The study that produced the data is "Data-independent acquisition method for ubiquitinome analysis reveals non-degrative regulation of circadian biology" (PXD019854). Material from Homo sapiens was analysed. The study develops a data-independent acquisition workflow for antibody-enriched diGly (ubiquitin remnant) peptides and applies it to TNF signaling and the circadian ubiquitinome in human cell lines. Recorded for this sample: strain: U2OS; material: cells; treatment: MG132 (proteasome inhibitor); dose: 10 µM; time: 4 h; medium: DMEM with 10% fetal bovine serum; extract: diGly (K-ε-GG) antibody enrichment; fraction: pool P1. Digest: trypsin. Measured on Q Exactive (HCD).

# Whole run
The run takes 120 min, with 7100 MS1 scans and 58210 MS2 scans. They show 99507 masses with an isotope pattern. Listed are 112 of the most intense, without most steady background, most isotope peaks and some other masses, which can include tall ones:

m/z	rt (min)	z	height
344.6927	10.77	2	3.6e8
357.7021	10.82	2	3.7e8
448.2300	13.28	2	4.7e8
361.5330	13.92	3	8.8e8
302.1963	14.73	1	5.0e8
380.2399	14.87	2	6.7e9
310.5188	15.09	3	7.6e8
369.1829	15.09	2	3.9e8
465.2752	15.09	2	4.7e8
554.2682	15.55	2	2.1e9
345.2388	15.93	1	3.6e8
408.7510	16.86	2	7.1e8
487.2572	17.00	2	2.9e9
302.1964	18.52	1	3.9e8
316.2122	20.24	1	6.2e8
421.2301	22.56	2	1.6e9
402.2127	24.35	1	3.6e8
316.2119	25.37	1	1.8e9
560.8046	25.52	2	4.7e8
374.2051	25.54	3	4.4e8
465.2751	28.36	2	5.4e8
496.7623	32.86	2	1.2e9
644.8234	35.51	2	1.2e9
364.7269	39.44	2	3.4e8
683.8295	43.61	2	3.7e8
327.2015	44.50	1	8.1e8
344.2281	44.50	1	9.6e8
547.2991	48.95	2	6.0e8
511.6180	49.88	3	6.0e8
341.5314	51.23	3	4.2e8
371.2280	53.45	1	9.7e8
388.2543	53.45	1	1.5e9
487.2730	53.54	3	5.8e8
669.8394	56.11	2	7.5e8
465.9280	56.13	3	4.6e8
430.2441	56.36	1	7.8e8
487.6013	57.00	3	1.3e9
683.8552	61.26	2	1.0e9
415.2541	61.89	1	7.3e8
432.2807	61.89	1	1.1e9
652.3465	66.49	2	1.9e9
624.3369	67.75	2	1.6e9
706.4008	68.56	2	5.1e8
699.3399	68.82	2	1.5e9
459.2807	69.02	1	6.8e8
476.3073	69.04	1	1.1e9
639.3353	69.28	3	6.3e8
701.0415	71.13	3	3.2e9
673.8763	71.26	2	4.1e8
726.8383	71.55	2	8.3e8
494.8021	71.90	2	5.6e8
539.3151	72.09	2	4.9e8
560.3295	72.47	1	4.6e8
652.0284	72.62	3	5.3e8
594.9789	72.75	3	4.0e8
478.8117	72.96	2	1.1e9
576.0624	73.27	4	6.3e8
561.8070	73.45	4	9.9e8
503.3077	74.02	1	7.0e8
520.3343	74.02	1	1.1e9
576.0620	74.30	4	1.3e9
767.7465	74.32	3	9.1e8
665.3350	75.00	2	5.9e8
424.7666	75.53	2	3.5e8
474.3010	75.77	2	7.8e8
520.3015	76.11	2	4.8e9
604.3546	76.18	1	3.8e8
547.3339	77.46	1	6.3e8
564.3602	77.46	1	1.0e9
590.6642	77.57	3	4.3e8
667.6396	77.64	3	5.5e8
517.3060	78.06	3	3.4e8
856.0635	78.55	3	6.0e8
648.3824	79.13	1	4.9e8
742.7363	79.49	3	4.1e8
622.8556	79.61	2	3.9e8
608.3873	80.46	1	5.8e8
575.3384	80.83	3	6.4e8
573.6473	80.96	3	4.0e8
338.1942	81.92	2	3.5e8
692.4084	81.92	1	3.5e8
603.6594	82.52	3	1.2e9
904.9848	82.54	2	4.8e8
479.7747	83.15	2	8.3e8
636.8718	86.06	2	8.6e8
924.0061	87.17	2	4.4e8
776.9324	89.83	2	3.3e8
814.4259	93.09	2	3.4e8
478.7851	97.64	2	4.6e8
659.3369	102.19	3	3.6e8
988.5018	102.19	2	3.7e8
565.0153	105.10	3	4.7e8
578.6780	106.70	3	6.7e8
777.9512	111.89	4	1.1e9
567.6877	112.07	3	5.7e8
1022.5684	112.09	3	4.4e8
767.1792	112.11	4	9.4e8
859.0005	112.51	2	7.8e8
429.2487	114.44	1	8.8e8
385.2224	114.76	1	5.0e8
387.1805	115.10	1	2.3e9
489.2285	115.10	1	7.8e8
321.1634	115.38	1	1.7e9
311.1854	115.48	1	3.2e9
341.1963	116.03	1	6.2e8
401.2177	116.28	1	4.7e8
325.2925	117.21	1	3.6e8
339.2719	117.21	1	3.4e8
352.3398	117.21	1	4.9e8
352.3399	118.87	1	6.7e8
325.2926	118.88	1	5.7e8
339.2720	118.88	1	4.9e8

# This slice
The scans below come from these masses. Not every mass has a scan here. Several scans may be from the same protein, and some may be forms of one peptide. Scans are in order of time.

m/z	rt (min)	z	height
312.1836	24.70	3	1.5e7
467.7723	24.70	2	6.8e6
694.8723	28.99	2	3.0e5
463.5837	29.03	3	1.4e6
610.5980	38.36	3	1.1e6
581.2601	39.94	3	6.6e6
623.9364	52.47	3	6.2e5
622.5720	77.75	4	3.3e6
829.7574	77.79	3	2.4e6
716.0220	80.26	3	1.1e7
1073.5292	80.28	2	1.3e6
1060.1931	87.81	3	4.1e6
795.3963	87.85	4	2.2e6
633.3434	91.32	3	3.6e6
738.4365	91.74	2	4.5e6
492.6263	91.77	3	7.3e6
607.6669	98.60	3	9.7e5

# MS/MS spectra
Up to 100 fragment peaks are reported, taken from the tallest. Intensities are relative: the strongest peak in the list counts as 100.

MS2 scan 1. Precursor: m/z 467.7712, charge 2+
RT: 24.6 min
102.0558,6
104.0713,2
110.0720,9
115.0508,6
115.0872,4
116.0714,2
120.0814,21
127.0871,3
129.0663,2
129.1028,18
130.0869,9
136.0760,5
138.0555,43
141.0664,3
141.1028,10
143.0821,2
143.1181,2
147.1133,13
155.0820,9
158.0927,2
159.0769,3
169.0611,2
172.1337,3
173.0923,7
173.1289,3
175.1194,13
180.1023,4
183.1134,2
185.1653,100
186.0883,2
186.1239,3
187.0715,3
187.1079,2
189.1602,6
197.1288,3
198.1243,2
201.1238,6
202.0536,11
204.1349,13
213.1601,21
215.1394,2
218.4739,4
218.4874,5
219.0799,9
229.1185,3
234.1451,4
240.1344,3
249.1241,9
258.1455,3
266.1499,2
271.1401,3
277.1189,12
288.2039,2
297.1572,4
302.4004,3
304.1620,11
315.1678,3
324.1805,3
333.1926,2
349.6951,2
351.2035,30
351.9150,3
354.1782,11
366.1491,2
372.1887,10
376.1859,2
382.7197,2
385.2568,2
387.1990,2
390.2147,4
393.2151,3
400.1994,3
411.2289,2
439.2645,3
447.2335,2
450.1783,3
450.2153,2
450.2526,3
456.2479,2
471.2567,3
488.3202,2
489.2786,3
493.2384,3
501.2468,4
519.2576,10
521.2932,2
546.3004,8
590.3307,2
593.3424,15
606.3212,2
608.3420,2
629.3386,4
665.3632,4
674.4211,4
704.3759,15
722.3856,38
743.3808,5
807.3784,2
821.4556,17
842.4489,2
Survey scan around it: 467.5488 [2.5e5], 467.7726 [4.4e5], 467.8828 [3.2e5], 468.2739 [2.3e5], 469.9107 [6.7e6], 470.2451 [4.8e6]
Fragment assignments:
| m/z | ion |
|---|---|
| 147.1133 | y1 +K |
| 204.1349 | y2 +G |
| 351.2035 | y3 +F |
| 593.3424 | y4 +K[+114.0429] |
| 722.3856 | y5 +E |
| 821.4556 | y6 +V |
| 411.2289 | y6++ |
| 213.1601 | b2 +LV |
| 129.1028 | y1-H2O |
| 130.0869 | y1-NH3 |
| 186.1239 | y2-H2O |
| 187.1079 | y2-NH3 |
| 333.1926 | y3-H2O |
| 704.3759 | y5-H2O |
| 185.1653 | a2 |
| 201.1238 | internal VE-CO |
| 229.1185 | internal VE |
| 354.1782 | internal EK[+114.0429]-H2O |
| 372.1887 | internal EK[+114.0429] |
| 390.2147 | internal K[+114.0429]F |
| 447.2335 | internal K[+114.0429]FG |
| 471.2567 | internal VEK[+114.0429] |
| 501.2468 | internal EK[+114.0429]F-H2O |
| 519.2576 | internal EK[+114.0429]F |
| 102.0558 | E immonium |
| 120.0814 | F immonium |
Interpretation: LVEK[+114.0429]FGK
Confidence in the match: firm, 99%

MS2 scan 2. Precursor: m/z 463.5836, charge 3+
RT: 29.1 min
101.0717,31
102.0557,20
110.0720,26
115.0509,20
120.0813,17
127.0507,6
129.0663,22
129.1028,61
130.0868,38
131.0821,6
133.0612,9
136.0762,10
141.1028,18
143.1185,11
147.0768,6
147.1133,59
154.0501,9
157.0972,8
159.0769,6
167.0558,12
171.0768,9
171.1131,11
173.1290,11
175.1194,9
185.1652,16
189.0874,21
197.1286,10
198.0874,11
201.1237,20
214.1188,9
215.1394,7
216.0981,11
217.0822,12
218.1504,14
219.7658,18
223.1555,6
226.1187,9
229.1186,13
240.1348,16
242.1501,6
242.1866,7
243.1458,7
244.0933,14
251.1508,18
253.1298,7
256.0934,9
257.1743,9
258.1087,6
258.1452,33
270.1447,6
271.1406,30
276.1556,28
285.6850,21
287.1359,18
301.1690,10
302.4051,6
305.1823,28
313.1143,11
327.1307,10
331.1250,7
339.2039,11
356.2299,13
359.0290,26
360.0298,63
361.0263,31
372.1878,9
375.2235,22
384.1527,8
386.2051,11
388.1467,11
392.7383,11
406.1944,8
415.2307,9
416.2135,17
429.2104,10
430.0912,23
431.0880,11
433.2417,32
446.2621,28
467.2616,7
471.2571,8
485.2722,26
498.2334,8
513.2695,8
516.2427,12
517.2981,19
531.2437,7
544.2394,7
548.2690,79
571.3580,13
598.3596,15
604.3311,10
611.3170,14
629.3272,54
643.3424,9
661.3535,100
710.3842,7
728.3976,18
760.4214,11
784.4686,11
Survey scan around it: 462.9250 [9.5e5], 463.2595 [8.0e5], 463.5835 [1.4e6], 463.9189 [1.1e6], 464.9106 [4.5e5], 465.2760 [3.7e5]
Fragment assignments:
| m/z | ion |
|---|---|
| 147.1133 | y1 +K |
| 218.1504 | y2 +A |
| 305.1823 | y3 +S |
| 433.2417 | y4 +Q |
| 548.2690 | y5 +D |
| 661.3535 | y6 +L |
| 760.4214 | y7 +V |
| 356.2299 | b2 +LK[+114.0429] |
| 471.2571 | b3 +D |
| 629.3272 | b5 +SA |
| 728.3976 | b6 +V |
| 129.1028 | y1-H2O |
| 130.0868 | y1-NH3 |
| 201.1237 | y2-NH3 |
| 415.2307 | y4-H2O |
| 416.2135 | y4-NH3 |
| 531.2437 | y5-NH3 |
| 643.3424 | y6-H2O |
| 339.2039 | b2-NH3 |
| 611.3170 | b5-H2O |
| 710.3842 | b6-H2O |
| 240.1348 | internal SAV-H2O |
| 258.1452 | internal SAV |
| 287.1359 | internal QSA |
| 313.1143 | internal DQS-H2O |
| 331.1250 | internal DQS |
| 516.2427 | internal K[+114.0429]DSA |
| 101.0717 | Q immonium |
Interpretation: LK[+114.0429]DSAVLDQSAK
Confidence in the match: firm, 99%

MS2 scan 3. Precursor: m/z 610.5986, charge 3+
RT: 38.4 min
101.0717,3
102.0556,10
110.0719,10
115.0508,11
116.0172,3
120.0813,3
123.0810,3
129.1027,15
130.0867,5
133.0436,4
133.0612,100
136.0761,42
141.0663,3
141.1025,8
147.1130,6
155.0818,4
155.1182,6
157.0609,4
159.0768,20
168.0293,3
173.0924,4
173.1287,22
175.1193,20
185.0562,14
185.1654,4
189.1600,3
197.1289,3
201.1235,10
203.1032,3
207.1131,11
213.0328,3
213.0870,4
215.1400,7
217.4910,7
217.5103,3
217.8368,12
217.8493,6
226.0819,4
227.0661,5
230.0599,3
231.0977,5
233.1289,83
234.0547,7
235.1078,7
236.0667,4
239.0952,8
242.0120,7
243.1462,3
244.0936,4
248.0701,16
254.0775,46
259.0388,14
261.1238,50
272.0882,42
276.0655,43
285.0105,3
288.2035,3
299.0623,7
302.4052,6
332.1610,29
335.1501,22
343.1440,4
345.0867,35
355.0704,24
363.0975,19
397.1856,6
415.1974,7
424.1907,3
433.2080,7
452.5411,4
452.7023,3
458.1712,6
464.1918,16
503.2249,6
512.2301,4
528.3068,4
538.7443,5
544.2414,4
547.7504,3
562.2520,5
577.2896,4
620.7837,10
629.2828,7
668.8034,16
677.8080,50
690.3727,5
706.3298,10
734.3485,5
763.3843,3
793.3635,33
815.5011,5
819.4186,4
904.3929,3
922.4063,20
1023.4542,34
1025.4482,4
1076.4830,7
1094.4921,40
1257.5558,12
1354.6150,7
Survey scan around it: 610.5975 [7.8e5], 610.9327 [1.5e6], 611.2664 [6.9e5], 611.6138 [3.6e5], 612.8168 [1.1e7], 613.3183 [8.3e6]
Fragment assignments:
| m/z | ion |
|---|---|
| 175.1193 | y1 +R |
| 335.1501 | y2 +C[+57.0215] |
| 464.1918 | y3 +E |
| 706.3298 | y4 +K[+114.0429] |
| 793.3635 | y5 +S |
| 397.1856 | y5++ |
| 922.4063 | y6 +E |
| 1023.4542 | y7 +T |
| 512.2301 | y7++ |
| 1094.4921 | y8 +A |
| 547.7504 | y8++ |
| 1257.5558 | y9 +Y |
| 629.2828 | y9++ |
| 1354.6150 | y10 +P |
| 677.8080 | y10++ |
| 734.3485 | y11++ +L |
| 276.0655 | b2 +DC[+57.0215] |
| 363.0975 | b3 +S |
| 904.3929 | y6-H2O |
| 452.7023 | y6-H2O++ |
| 503.2249 | y7-H2O++ |
| 1076.4830 | y8-H2O |
| 538.7443 | y8-H2O++ |
| 668.8034 | y10-H2O++ |
| 345.0867 | b3-H2O |
| 458.1712 | b4-H2O |
| 248.0701 | a2 |
| 332.1610 | internal PYA |
| 433.2080 | internal PYAT |
| 562.2520 | internal PYATE |
| 102.0556 | E immonium |
| 133.0436 | C(cam) immonium |
| 136.0761 | Y immonium |
Interpretation: DC[+57.0215]SLPYATESK[+114.0429]EC[+57.0215]R
Confidence in the match: firm, 99%

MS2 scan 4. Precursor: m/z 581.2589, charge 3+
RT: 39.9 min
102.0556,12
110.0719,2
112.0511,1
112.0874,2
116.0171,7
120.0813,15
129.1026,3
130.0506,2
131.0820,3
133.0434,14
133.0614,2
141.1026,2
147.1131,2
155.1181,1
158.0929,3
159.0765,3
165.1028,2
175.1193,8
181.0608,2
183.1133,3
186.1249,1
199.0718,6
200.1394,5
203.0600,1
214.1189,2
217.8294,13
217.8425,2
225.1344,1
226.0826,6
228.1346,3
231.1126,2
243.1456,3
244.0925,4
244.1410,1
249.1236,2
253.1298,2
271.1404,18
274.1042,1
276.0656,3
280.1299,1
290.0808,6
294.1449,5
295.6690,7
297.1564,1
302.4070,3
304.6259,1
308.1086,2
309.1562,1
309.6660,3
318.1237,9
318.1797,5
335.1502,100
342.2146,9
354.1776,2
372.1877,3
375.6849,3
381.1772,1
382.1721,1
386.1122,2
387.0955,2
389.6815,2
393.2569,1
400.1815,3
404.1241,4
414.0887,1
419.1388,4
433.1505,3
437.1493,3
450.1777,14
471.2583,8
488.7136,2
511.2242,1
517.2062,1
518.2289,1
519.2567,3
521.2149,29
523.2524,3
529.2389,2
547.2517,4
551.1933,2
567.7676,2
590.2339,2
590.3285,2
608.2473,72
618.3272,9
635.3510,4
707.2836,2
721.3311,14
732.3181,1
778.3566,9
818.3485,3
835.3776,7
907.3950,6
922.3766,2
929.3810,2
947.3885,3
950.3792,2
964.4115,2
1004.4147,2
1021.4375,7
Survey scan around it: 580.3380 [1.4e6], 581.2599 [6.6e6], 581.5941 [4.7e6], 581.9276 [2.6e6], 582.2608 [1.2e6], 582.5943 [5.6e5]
Fragment assignments:
| m/z | ion |
|---|---|
| 175.1193 | y1 +R |
| 335.1502 | y2 +C[+57.0215] |
| 450.1777 | y3 +D |
| 521.2149 | y4 +A |
| 608.2473 | y5 +S |
| 304.6259 | y5++ |
| 721.3311 | y6 +L |
| 835.3776 | y7 +N |
| 964.4115 | y8 +E |
| 342.2146 | b2 +VK[+114.0429] |
| 471.2583 | b3 +E |
| 618.3272 | b4 +F |
| 309.6660 | b4++ |
| 778.3566 | b5 +C[+57.0215] |
| 389.6815 | b5++ |
| 907.3950 | b6 +E |
| 1021.4375 | b7 +N |
| 511.2242 | b7++ |
| 567.7676 | b8++ +L |
| 158.0929 | y1-NH3 |
| 318.1237 | y2-NH3 |
| 433.1505 | y3-NH3 |
| 590.2339 | y5-H2O |
| 818.3485 | y7-NH3 |
| 947.3885 | y8-NH3 |
| 1004.4147 | b7-NH3 |
| 590.3285 | a4 |
| 131.0820 | internal SA-CO |
| 159.0765 | internal SA |
| 200.1394 | internal NL-CO |
| 226.0826 | internal EN-H2O |
| 228.1346 | internal NL |
| 244.0925 | internal EN |
| 274.1042 | internal SAD |
| 276.0656 | internal DC[+57.0215] |
| 290.0808 | internal C[+57.0215]E |
| 308.1086 | internal FC[+57.0215] |
| 354.1776 | internal K[+114.0429]E-H2O |
| 372.1877 | internal K[+114.0429]E |
| 386.1122 | internal C[+57.0215]EN-H2O |
| 404.1241 | internal C[+57.0215]EN |
| 419.1388 | internal EFC[+57.0215]-H2O |
| 437.1493 | internal EFC[+57.0215] |
| 517.2062 | internal C[+57.0215]ENL |
| 519.2567 | internal K[+114.0429]EF |
| 551.1933 | internal FC[+57.0215]EN |
| 102.0556 | E immonium |
| 112.0874 | R-NH3 immonium |
| 120.0813 | F immonium |
| 133.0434 | C(cam) immonium |
Interpretation: VK[+114.0429]EFC[+57.0215]ENLSADC[+57.0215]R
Confidence in the match: firm, 99%

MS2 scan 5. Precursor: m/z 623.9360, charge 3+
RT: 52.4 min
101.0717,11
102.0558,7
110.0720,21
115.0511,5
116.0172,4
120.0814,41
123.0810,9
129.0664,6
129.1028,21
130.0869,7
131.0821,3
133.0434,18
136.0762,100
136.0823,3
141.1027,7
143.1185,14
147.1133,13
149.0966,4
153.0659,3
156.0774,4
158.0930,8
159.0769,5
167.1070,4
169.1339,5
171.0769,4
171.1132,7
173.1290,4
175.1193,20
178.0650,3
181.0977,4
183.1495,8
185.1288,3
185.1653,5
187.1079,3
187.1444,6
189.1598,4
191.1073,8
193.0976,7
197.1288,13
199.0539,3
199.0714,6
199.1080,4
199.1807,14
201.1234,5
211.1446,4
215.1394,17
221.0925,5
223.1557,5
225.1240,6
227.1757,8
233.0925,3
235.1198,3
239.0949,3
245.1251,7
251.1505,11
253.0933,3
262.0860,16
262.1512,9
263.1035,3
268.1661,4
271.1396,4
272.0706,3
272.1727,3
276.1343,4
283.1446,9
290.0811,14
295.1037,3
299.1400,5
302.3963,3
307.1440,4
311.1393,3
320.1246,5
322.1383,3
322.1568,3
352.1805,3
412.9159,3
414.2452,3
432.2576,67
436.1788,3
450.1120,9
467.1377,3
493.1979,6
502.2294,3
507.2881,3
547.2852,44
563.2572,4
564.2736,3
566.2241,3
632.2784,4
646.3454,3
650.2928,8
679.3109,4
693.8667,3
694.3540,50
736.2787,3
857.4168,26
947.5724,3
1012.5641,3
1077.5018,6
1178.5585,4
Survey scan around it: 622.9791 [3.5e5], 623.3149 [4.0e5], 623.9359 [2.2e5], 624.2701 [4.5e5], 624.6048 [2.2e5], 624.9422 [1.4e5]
Fragment assignments:
| m/z | ion |
|---|---|
| 175.1193 | y1 +R |
| 262.1512 | y2 +S |
| 432.2576 | y4 +GI |
| 547.2852 | y5 +D |
| 694.3540 | y6 +F |
| 857.4168 | y7 +Y |
| 1077.5018 | y9 +GY |
| 1178.5585 | y10 +T |
| 290.0811 | b2 +C[+57.0215]E |
| 450.1120 | b3 +C[+57.0215] |
| 158.0930 | y1-NH3 |
| 245.1251 | y2-NH3 |
| 414.2452 | y4-H2O |
| 502.2294 | y8-NH3++ |
| 272.0706 | b2-H2O |
| 133.0434 | a1 |
| 262.0860 | a2 |
| 131.0821 | internal TG-CO |
| 143.1185 | internal GI-CO |
| 159.0769 | internal TG |
| 171.1132 | internal GI |
| 173.1290 | internal IS-CO |
| 193.0976 | internal GY-CO |
| 201.1234 | internal IS |
| 221.0925 | internal GY |
| 263.1035 | internal FD |
| 283.1446 | internal YF-CO |
| 311.1393 | internal YF |
| 320.1246 | internal FDG |
| 322.1383 | internal TGY |
| 102.0558 | E immonium |
| 120.0814 | F immonium |
| 136.0762 | Y immonium |
Interpretation: C[+57.0215]EC[+57.0215]K[+114.0429]TGYYFDGISR
Confidence in the match: firm, 99%

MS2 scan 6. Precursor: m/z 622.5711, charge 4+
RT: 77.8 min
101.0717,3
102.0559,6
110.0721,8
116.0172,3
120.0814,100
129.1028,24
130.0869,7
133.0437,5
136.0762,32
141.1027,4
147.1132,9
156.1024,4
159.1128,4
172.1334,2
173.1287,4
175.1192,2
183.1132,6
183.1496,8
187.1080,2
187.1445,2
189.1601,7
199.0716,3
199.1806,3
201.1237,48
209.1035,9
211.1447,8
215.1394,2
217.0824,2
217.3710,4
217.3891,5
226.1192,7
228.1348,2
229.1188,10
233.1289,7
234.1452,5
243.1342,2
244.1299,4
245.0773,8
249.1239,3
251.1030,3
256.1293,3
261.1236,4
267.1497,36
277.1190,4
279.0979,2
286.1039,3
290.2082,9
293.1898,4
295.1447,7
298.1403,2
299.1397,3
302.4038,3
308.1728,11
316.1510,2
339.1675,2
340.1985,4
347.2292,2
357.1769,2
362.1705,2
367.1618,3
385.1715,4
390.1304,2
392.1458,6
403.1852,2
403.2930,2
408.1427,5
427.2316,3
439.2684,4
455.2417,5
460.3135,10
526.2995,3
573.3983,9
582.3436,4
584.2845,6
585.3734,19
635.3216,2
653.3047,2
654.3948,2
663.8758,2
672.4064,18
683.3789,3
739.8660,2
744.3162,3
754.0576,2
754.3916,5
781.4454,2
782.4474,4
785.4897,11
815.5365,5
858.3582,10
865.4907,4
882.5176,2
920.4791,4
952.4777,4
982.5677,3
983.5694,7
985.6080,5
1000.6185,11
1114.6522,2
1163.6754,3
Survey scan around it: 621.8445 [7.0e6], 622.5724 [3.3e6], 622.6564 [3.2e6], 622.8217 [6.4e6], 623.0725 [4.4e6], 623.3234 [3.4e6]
Fragment assignments:
| m/z | ion |
|---|---|
| 147.1132 | y1 +K |
| 585.3734 | y4 +PK[+114.0429]V |
| 293.1898 | y4++ |
| 672.4064 | y5 +S |
| 785.4897 | y6 +I |
| 985.6080 | y8 +SI |
| 1114.6522 | y9 +E |
| 209.1035 | b2 +AH |
| 308.1728 | b3 +V |
| 455.2417 | b4 +F |
| 584.2845 | b5 +E |
| 744.3162 | b6 +C[+57.0215] |
| 858.3582 | b7 +N |
| 129.1028 | y1-H2O |
| 130.0869 | y1-NH3 |
| 654.3948 | y5-H2O |
| 298.1403 | internal SVE-H2O |
| 316.1510 | internal SVE |
| 339.1675 | internal NLE-H2O |
| 357.1769 | internal NLE |
| 403.1852 | internal ESSV |
| 427.2316 | internal SPK[+114.0429] |
| 439.2684 | internal PK[+114.0429]V |
| 526.2995 | internal SPK[+114.0429]V |
| 102.0559 | E immonium |
| 110.0721 | H immonium |
| 120.0814 | F immonium |
| 133.0437 | C(cam) immonium |
Interpretation: AHVFEC[+57.0215]NLESSVESIISPK[+114.0429]VK
Confidence in the match: firm, 99%

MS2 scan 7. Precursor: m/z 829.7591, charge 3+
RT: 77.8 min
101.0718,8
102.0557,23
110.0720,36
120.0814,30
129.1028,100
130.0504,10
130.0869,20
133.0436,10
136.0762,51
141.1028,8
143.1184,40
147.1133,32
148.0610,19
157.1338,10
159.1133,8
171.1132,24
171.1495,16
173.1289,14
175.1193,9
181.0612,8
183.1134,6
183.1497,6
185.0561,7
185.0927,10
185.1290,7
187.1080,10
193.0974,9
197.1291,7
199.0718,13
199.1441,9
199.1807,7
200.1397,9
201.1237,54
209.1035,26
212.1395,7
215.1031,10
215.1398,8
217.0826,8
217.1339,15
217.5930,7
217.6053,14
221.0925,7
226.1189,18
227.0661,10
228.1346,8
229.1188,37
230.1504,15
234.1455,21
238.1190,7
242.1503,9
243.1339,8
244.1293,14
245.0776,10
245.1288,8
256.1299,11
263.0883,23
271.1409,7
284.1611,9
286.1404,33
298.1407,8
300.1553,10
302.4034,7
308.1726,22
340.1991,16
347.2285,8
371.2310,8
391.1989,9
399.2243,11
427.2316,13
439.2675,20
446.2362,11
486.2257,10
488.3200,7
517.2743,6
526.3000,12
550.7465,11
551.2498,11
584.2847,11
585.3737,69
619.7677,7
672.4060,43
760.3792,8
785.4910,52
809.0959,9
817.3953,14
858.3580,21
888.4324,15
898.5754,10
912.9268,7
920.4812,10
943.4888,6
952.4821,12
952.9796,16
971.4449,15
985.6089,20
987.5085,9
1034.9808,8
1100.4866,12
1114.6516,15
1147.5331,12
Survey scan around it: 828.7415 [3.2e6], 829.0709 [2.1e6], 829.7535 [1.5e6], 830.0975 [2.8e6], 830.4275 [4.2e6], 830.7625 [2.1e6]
The same neutral mass as scan 6, in a different charge state and at about the same time. Shared peaks include scan 6's b5, b7, y1, y4, y5, y6, y8 and y9.
Fragment assignments:
| m/z | ion |
|---|---|
| 147.1133 | y1 +K |
| 488.3200 | y3 +K[+114.0429]V |
| 585.3737 | y4 +P |
| 672.4060 | y5 +S |
| 785.4910 | y6 +I |
| 898.5754 | y7 +I |
| 985.6089 | y8 +S |
| 1114.6516 | y9 +E |
| 209.1035 | b2 +AH |
| 308.1726 | b3 +V |
| 584.2847 | b5 +FE |
| 858.3580 | b7 +C[+57.0215]N |
| 971.4449 | b8 +L |
| 486.2257 | b8++ |
| 1100.4866 | b9 +E |
| 550.7465 | b9++ |
| 129.1028 | y1-H2O |
| 130.0869 | y1-NH3 |
| 943.4888 | y16-H2O++ |
| 427.2316 | internal SPK[+114.0429] |
| 439.2675 | internal PK[+114.0429]V |
| 526.3000 | internal SPK[+114.0429]V |
| 102.0557 | E immonium |
| 110.0720 | H immonium |
| 120.0814 | F immonium |
| 133.0436 | C(cam) immonium |
| 551.2498 | b9++ M+1 |
Interpretation: AHVFEC[+57.0215]NLESSVESIISPK[+114.0429]VK
Confidence in the match: firm, 99%

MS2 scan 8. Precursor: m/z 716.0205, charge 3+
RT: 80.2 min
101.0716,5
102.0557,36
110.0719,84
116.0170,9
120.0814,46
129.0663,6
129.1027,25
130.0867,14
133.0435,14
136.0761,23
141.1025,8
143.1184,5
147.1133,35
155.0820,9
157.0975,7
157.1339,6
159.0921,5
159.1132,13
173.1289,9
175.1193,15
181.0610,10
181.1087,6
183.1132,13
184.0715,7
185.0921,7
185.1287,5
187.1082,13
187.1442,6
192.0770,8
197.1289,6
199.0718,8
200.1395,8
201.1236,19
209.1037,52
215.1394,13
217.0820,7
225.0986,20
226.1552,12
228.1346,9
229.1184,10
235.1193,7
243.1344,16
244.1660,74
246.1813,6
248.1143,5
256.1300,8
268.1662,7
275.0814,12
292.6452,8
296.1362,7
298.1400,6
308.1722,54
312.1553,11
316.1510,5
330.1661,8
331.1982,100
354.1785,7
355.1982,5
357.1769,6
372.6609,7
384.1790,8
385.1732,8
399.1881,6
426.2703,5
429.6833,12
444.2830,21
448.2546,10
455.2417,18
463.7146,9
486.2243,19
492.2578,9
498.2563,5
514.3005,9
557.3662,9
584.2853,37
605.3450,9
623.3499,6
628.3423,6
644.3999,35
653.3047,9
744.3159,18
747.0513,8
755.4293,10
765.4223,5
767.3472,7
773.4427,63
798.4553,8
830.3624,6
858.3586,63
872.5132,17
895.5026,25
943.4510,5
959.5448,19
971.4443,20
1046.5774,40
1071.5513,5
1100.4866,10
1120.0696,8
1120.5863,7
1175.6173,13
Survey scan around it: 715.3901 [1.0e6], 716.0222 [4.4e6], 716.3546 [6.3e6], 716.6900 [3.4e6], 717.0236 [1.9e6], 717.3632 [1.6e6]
Against scan 6, the neutral mass is about 341.22 Da lighter. Shared peaks include that scan's b2, b3, b4, b5, b6, b7 and y1. Shifted by that mass: scan 6's y5 to 331.1982 (y3 here), y6 to 444.2830 (y4 here), y8 to 644.3999 (y6 here), y9 to 773.4427 (y7 here).
Fragment assignments:
| m/z | ion |
|---|---|
| 147.1133 | y1 +K |
| 244.1660 | y2 +P |
| 331.1982 | y3 +S |
| 444.2830 | y4 +I |
| 557.3662 | y5 +I |
| 644.3999 | y6 +S |
| 773.4427 | y7 +E |
| 872.5132 | y8 +V |
| 959.5448 | y9 +S |
| 1046.5774 | y10 +S |
| 1175.6173 | y11 +E |
| 209.1037 | b2 +AH |
| 308.1722 | b3 +V |
| 455.2417 | b4 +F |
| 584.2853 | b5 +E |
| 292.6452 | b5++ |
| 744.3159 | b6 +C[+57.0215] |
| 372.6609 | b6++ |
| 858.3586 | b7 +N |
| 429.6833 | b7++ |
| 971.4443 | b8 +L |
| 486.2243 | b8++ |
| 1100.4866 | b9 +E |
| 129.1027 | y1-H2O |
| 130.0867 | y1-NH3 |
| 226.1552 | y2-H2O |
| 157.0975 | y3-H2O++ |
| 426.2703 | y4-H2O |
| 755.4293 | y7-H2O |
| 181.1087 | a2 |
| 830.3624 | a7 |
| 943.4510 | a8 |
| 159.1132 | internal SV-CO |
| 173.1289 | internal SI-CO |
| 183.1132 | internal SI-H2O |
| 185.0921 | internal SP |
| 187.1082 | internal SV |
| 199.0718 | internal ES-H2O |
| 200.1395 | internal NL-CO |
| 201.1236 | internal SI |
| 215.1394 | internal LE-CO |
| 217.0820 | internal ES |
| 228.1346 | internal NL |
| 229.1184 | internal VE |
| 243.1344 | internal LE |
| 275.0814 | internal C[+57.0215]N |
| 298.1400 | internal SVE-H2O |
| 312.1553 | internal LES-H2O |
| 316.1510 | internal SVE |
| 330.1661 | internal LES |
| 357.1769 | internal NLE |
| 102.0557 | E immonium |
| 110.0719 | H immonium |
| 120.0814 | F immonium |
| 133.0435 | C(cam) immonium |
Interpretation: AHVFEC[+57.0215]NLESSVESIISPK
Confidence in the match: firm, 99%
Apparently also in the isolation window: HSALTIPPTAGPHPFASFHPGLNPLER, charge 4, m/z 716.13; its peaks: y1 175.1193, b2 225.0986, b3 296.1362, y4 514.3005, b6 623.3499, y5 628.3423, y8 895.5026

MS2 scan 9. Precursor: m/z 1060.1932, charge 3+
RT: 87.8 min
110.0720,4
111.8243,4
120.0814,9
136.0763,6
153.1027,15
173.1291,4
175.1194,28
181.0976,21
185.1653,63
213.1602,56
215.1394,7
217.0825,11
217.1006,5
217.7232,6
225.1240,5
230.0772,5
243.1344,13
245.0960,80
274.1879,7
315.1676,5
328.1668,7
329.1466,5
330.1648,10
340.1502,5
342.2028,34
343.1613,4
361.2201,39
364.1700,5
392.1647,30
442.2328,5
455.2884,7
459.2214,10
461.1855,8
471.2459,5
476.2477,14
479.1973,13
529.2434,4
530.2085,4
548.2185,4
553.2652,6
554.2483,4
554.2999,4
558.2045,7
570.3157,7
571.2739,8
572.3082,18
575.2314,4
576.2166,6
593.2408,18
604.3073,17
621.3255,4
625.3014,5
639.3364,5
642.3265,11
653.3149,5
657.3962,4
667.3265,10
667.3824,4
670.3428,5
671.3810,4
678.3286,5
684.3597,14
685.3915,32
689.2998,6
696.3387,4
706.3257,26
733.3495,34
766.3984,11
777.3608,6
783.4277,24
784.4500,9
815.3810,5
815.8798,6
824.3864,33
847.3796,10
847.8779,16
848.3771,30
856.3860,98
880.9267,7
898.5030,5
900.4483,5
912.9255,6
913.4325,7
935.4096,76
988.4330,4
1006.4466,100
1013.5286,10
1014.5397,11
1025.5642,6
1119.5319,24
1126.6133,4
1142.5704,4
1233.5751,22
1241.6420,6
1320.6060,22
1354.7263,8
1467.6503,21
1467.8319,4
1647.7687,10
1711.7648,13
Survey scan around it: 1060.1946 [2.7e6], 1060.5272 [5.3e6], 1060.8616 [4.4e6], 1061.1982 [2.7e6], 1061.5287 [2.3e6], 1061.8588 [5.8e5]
Fragment assignments:
| m/z | ion |
|---|---|
| 175.1194 | y1 +R |
| 274.1879 | y2 +V |
| 361.2201 | y3 +S |
| 476.2477 | y4 +D |
| 604.3073 | y5 +Q |
| 733.3495 | y6 +E |
| 848.3771 | y7 +D |
| 935.4096 | y8 +S |
| 1006.4466 | y9 +A |
| 1119.5319 | y10 +L |
| 1233.5751 | y11 +N |
| 1320.6060 | y12 +S |
| 1711.7648 | y15 +PM[+15.9949]F |
| 856.3860 | y15++ |
| 912.9255 | y16++ +I |
| 213.1602 | b2 +VL |
| 342.2028 | b3 +E |
| 455.2884 | b4 +L |
| 570.3157 | b5 +D |
| 684.3597 | b6 +N |
| 783.4277 | b7 +V |
| 1025.5642 | b8 +K[+114.0429] |
| 1241.6420 | b10 +SE |
| 621.3255 | b10++ |
| 1354.7263 | b11 +I |
| 459.2214 | y4-NH3 |
| 988.4330 | y9-H2O |
| 1647.7687 | y15-CH4SO |
| 824.3864 | y15-CH4SO++ |
| 847.3796 | y15-H2O++ |
| 847.8779 | y15-NH3++ |
| 880.9267 | y16-CH4SO++ |
| 667.3265 | b6-NH3 |
| 766.3984 | b7-NH3 |
| 185.1653 | a2 |
| 215.1394 | internal LE-CO |
| 217.0825 | internal SE |
| 217.1006 | internal PM[+15.9949]-CO |
| 225.1240 | internal LE-H2O |
| 230.0772 | internal DN |
| 243.1344 | internal LE |
| 245.0960 | internal PM[+15.9949] |
| 315.1676 | internal SNL |
| 329.1466 | internal DNV |
| 330.1648 | internal SEI |
| 343.1613 | internal LDN |
| 392.1647 | internal PM[+15.9949]F |
| 442.2328 | internal LDNV |
| 471.2459 | internal LELD |
| 479.1973 | internal PM[+15.9949]FS |
| 572.3082 | internal K[+114.0429]SEI |
| 593.2408 | internal PM[+15.9949]FSN |
| 706.3257 | internal PM[+15.9949]FSNL |
| 120.0814 | F immonium |
| 913.4325 | y16++ M+1 |
Interpretation: VLELDNVK[+114.0429]SEIIPM[+15.9949]FSNLASDEQDSVR
Confidence in the match: firm, 99%

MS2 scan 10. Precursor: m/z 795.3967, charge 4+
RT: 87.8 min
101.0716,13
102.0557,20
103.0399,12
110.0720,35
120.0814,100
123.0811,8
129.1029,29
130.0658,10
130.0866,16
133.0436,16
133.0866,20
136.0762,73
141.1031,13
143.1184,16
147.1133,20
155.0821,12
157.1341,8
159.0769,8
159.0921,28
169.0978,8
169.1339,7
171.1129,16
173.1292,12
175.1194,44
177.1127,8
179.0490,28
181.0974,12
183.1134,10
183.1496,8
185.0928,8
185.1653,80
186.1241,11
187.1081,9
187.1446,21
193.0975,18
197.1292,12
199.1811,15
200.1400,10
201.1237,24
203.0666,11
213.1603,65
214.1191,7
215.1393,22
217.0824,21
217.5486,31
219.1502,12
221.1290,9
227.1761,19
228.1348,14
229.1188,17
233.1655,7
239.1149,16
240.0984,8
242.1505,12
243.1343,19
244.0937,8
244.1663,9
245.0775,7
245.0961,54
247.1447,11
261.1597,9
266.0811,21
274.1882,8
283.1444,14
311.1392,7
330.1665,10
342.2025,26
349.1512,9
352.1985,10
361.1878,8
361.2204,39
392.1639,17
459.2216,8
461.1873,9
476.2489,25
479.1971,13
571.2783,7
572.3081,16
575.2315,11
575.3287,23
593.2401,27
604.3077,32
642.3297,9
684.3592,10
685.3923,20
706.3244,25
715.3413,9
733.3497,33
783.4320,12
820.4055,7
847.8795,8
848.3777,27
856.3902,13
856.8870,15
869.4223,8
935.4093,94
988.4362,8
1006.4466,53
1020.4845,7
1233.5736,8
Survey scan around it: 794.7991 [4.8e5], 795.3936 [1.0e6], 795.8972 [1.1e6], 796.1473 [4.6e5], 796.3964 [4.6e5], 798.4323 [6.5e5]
The same neutral mass as scan 9, at another charge and at about the same time. The peaks in common include that scan's y4, y5, y6, y7, y8, y9, y11 and y15++.
Fragment assignments:
| m/z | ion |
|---|---|
| 175.1194 | y1 +R |
| 274.1882 | y2 +V |
| 361.2204 | y3 +S |
| 476.2489 | y4 +D |
| 604.3077 | y5 +Q |
| 733.3497 | y6 +E |
| 848.3777 | y7 +D |
| 935.4093 | y8 +S |
| 1006.4466 | y9 +A |
| 1233.5736 | y11 +NL |
| 856.3902 | y15++ |
| 213.1603 | b2 +VL |
| 342.2025 | b3 +E |
| 684.3592 | b6 +LDN |
| 783.4320 | b7 +V |
| 459.2216 | y4-NH3 |
| 715.3413 | y6-H2O |
| 988.4362 | y9-H2O |
| 847.8795 | y15-NH3++ |
| 185.1653 | a2 |
| 330.1665 | internal SEI |
| 349.1512 | internal FSN |
| 392.1639 | internal PM[+15.9949]F |
| 479.1971 | internal PM[+15.9949]FS |
| 572.3081 | internal K[+114.0429]SEI |
| 593.2401 | internal PM[+15.9949]FSN |
| 706.3244 | internal PM[+15.9949]FSNL |
| 101.0716 | Q immonium |
| 102.0557 | E immonium |
| 120.0814 | F immonium |
| 856.8870 | y15++ M+1 |
Interpretation: VLELDNVK[+114.0429]SEIIPM[+15.9949]FSNLASDEQDSVR
Confidence in the match: firm, 99%

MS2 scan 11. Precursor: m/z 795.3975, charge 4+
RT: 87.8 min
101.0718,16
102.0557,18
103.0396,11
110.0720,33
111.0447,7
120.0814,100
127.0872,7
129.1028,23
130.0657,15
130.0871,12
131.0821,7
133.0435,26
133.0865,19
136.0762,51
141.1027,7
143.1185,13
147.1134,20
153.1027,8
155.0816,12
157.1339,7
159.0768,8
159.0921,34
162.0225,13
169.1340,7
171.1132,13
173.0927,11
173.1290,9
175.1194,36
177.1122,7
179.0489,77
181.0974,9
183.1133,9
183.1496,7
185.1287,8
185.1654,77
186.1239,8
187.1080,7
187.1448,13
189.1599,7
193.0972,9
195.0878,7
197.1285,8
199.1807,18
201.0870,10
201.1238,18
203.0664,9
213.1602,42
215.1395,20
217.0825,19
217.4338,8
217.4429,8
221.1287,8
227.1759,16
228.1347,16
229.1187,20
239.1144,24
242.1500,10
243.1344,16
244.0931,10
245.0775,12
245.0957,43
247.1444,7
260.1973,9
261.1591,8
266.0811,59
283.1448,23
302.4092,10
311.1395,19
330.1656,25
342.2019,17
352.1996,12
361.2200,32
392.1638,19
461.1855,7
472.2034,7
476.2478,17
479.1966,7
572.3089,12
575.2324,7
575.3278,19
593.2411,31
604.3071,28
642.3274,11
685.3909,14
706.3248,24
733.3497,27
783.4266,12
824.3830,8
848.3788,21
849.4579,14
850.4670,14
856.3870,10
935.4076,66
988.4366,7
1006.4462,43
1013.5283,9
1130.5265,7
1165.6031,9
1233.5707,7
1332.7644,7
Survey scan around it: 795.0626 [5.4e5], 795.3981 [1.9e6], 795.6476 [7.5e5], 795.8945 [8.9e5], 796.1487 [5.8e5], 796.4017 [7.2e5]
Same neutral mass as scan 9, at another charge and at about the same time. Shared peaks include scan 9's y4, y5, y6, y7, y8, y9, y11 and y15++.
Fragment assignments:
| m/z | ion |
|---|---|
| 175.1194 | y1 +R |
| 361.2200 | y3 +SV |
| 476.2478 | y4 +D |
| 604.3071 | y5 +Q |
| 733.3497 | y6 +E |
| 848.3788 | y7 +D |
| 935.4076 | y8 +S |
| 1006.4462 | y9 +A |
| 1233.5707 | y11 +NL |
| 856.3870 | y15++ |
| 213.1602 | b2 +VL |
| 342.2019 | b3 +E |
| 783.4266 | b7 |
| 988.4366 | y9-H2O |
| 824.3830 | y15-CH4SO++ |
| 185.1654 | a2 |
| 330.1656 | internal SEI |
| 392.1638 | internal PM[+15.9949]F |
| 472.2034 | internal ELDN |
| 479.1966 | internal PM[+15.9949]FS |
| 572.3089 | internal K[+114.0429]SEI |
| 593.2411 | internal PM[+15.9949]FSN |
| 706.3248 | internal PM[+15.9949]FSNL |
| 101.0718 | Q immonium |
| 102.0557 | E immonium |
| 120.0814 | F immonium |
Interpretation: VLELDNVK[+114.0429]SEIIPM[+15.9949]FSNLASDEQDSVR
Confidence in the match: firm, 99%

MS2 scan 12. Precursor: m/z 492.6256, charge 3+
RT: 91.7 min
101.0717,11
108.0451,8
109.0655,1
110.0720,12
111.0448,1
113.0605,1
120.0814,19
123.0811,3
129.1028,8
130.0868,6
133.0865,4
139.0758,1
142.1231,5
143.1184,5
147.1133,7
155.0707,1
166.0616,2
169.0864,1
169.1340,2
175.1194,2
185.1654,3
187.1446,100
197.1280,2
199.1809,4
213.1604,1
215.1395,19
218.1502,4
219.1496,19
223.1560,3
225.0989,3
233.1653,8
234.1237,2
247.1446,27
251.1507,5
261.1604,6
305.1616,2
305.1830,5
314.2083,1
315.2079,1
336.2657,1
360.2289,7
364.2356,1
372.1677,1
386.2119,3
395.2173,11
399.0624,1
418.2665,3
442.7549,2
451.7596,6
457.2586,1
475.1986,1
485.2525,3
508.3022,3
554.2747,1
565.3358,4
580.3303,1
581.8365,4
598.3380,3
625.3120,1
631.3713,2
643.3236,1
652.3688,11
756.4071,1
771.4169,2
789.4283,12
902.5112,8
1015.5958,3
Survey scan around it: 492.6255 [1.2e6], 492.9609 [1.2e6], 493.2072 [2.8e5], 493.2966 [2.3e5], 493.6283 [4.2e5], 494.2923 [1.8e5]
Fragment assignments:
| m/z | ion |
|---|---|
| 147.1133 | y1 +K |
| 218.1502 | y2 +A |
| 305.1830 | y3 +S |
| 418.2665 | y4 +L |
| 565.3358 | y5 +F |
| 652.3688 | y6 +S |
| 789.4283 | y7 +H |
| 395.2173 | y7++ |
| 902.5112 | y8 +I |
| 451.7596 | y8++ |
| 1015.5958 | y9 +I |
| 508.3022 | y9++ |
| 581.8365 | y10++ +F |
| 631.3713 | y11++ +V |
| 215.1395 | b2 +TI |
| 314.2083 | b3 +V |
| 129.1028 | y1-H2O |
| 130.0868 | y1-NH3 |
| 771.4169 | y7-H2O |
| 386.2119 | y7-H2O++ |
| 442.7549 | y8-H2O++ |
| 197.1280 | b2-H2O |
| 187.1446 | a2 |
| 185.1654 | internal IV-CO |
| 213.1604 | internal IV |
| 219.1496 | internal VF-CO |
| 223.1560 | internal IH-CO |
| 225.0989 | internal HS |
| 233.1653 | internal FI-CO |
| 247.1446 | internal VF |
| 251.1507 | internal IH |
| 261.1604 | internal FI |
| 360.2289 | internal IVF |
| 364.2356 | internal IIH |
| 372.1677 | internal HSF |
| 485.2525 | internal IHSF |
| 110.0720 | H immonium |
| 120.0814 | F immonium |
Interpretation: TIVFIIHSFLSAK
Confidence in the match: firm, 99%

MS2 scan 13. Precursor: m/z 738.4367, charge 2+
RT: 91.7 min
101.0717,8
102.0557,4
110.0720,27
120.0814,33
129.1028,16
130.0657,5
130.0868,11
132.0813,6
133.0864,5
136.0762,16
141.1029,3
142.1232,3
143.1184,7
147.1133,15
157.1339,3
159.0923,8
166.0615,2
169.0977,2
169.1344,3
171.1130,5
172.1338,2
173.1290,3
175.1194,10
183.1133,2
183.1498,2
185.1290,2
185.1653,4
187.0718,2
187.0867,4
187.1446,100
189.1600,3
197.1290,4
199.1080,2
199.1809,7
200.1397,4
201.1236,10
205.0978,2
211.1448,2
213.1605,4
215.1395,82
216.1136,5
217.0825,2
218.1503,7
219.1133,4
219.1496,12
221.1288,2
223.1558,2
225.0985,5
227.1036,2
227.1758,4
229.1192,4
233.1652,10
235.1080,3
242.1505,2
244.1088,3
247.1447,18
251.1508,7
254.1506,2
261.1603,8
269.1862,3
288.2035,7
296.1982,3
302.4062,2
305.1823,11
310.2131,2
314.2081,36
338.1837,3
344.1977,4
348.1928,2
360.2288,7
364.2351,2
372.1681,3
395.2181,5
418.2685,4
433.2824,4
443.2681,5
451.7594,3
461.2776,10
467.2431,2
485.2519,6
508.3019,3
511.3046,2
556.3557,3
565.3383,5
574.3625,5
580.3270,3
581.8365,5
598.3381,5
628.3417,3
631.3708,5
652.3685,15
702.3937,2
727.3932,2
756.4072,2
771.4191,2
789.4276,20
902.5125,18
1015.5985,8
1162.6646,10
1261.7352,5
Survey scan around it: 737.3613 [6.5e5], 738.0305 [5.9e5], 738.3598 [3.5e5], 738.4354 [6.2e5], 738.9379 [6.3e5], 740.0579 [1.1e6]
The same neutral mass as scan 12, at another charge and at about the same time. Shared peaks include that scan's y7, y7++, y8, y8++, y9, y9++, y10++ and y11++.
Fragment assignments:
| m/z | ion |
|---|---|
| 147.1133 | y1 +K |
| 218.1503 | y2 +A |
| 305.1823 | y3 +S |
| 418.2685 | y4 +L |
| 565.3383 | y5 +F |
| 652.3685 | y6 +S |
| 789.4276 | y7 +H |
| 395.2181 | y7++ |
| 902.5125 | y8 +I |
| 451.7594 | y8++ |
| 1015.5985 | y9 +I |
| 508.3019 | y9++ |
| 1162.6646 | y10 +F |
| 581.8365 | y10++ |
| 1261.7352 | y11 +V |
| 631.3708 | y11++ |
| 215.1395 | b2 +TI |
| 314.2081 | b3 +V |
| 461.2776 | b4 +F |
| 574.3625 | b5 +I |
| 129.1028 | y1-H2O |
| 130.0868 | y1-NH3 |
| 200.1397 | y2-H2O |
| 201.1236 | y2-NH3 |
| 771.4191 | y7-H2O |
| 197.1290 | b2-H2O |
| 296.1982 | b3-H2O |
| 443.2681 | b4-H2O |
| 556.3557 | b5-H2O |
| 187.1446 | a2 |
| 433.2824 | a4 |
| 185.1653 | internal IV-CO |
| 199.1809 | internal II-CO |
| 213.1605 | internal IV |
| 219.1496 | internal VF-CO |
| 223.1558 | internal IH-CO |
| 225.0985 | internal HS |
| 227.1758 | internal II |
| 233.1652 | internal FI-CO |
| 235.1080 | internal SF |
| 247.1447 | internal VF |
| 251.1508 | internal IH |
| 261.1603 | internal FI |
| 338.1837 | internal IHS |
| 348.1928 | internal SFL |
| 360.2288 | internal IVF |
| 364.2351 | internal IIH |
| 372.1681 | internal HSF |
| 485.2519 | internal IHSF |
| 511.3046 | internal FIIH |
| 110.0720 | H immonium |
| 120.0814 | F immonium |
Interpretation: TIVFIIHSFLSAK
Confidence in the match: firm, 99%

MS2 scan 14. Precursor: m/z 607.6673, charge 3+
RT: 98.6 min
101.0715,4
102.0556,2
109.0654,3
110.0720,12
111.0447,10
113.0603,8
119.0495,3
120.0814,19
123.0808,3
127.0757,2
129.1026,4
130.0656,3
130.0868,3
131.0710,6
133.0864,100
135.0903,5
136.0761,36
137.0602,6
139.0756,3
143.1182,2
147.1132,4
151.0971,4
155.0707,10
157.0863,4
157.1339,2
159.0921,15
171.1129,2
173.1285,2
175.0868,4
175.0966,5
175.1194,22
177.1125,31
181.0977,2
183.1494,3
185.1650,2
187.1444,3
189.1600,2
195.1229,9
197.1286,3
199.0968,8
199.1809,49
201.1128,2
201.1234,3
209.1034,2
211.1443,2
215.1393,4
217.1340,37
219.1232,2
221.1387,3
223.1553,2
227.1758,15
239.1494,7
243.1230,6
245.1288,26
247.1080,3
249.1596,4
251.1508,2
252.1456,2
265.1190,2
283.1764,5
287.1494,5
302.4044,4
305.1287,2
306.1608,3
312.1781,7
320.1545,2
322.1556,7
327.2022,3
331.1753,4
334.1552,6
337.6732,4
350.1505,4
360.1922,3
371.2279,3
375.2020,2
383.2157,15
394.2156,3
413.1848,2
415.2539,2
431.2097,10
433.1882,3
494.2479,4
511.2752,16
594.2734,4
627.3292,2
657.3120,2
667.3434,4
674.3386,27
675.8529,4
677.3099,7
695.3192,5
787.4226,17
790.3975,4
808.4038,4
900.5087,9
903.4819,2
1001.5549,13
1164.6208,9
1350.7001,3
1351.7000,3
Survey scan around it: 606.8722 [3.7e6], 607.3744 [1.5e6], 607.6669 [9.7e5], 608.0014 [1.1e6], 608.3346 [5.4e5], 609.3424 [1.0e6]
Fragment assignments: no assignments
Interpretation: no confident match

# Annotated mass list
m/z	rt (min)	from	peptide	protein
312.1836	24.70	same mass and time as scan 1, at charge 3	LVEK[+114.0429]FGK	PPP2R1A
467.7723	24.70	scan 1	LVEK[+114.0429]FGK	PPP2R1A
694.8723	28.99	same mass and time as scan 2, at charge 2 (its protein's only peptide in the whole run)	LK[+114.0429]DSAVLDQSAK	RAB11FIP5 (rests on one peptide)
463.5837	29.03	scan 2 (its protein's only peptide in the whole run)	LK[+114.0429]DSAVLDQSAK	RAB11FIP5 (rests on one peptide)
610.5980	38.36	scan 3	DC[+57.0215]SLPYATESK[+114.0429]EC[+57.0215]R	FBLN1
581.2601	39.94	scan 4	VK[+114.0429]EFC[+57.0215]ENLSADC[+57.0215]R	PPP2R1A
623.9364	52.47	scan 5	C[+57.0215]EC[+57.0215]K[+114.0429]TGYYFDGISR	FBLN1
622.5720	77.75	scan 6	AHVFEC[+57.0215]NLESSVESIISPK[+114.0429]VK	RAD21
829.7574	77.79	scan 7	AHVFEC[+57.0215]NLESSVESIISPK[+114.0429]VK	RAD21
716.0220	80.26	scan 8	AHVFEC[+57.0215]NLESSVESIISPK	RAD21
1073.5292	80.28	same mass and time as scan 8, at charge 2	AHVFEC[+57.0215]NLESSVESIISPK	RAD21
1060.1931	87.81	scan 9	VLELDNVK[+114.0429]SEIIPM[+15.9949]FSNLASDEQDSVR	PPP2R1A
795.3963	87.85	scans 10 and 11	VLELDNVK[+114.0429]SEIIPM[+15.9949]FSNLASDEQDSVR	PPP2R1A
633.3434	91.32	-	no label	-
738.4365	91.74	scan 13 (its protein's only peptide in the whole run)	TIVFIIHSFLSAK	SNTA1 (rests on one peptide)
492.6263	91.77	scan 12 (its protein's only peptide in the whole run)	TIVFIIHSFLSAK	SNTA1 (rests on one peptide)
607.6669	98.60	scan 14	no label	-

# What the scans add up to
- Scans 1, 4, 9, 10 and 11: 3 peptides of Serine/threonine-protein phosphatase 2A 65 kDa regulatory subunit A alpha isoform (PPP2R1A, P30153). These scans cover residues 195-221, 306-318 and 469-475 of its 589 residues.
- Scans 3 and 5: 2 peptides of Fibulin-1 (FBLN1, P23142). These scans cover residues 49-62 and 382-395 of its 703 residues.
- Scans 6, 7 and 8: 2 peptides of Double-strand-break repair protein rad21 homolog (RAD21, O60216). These scans cover residues 30-50 of its 631 residues.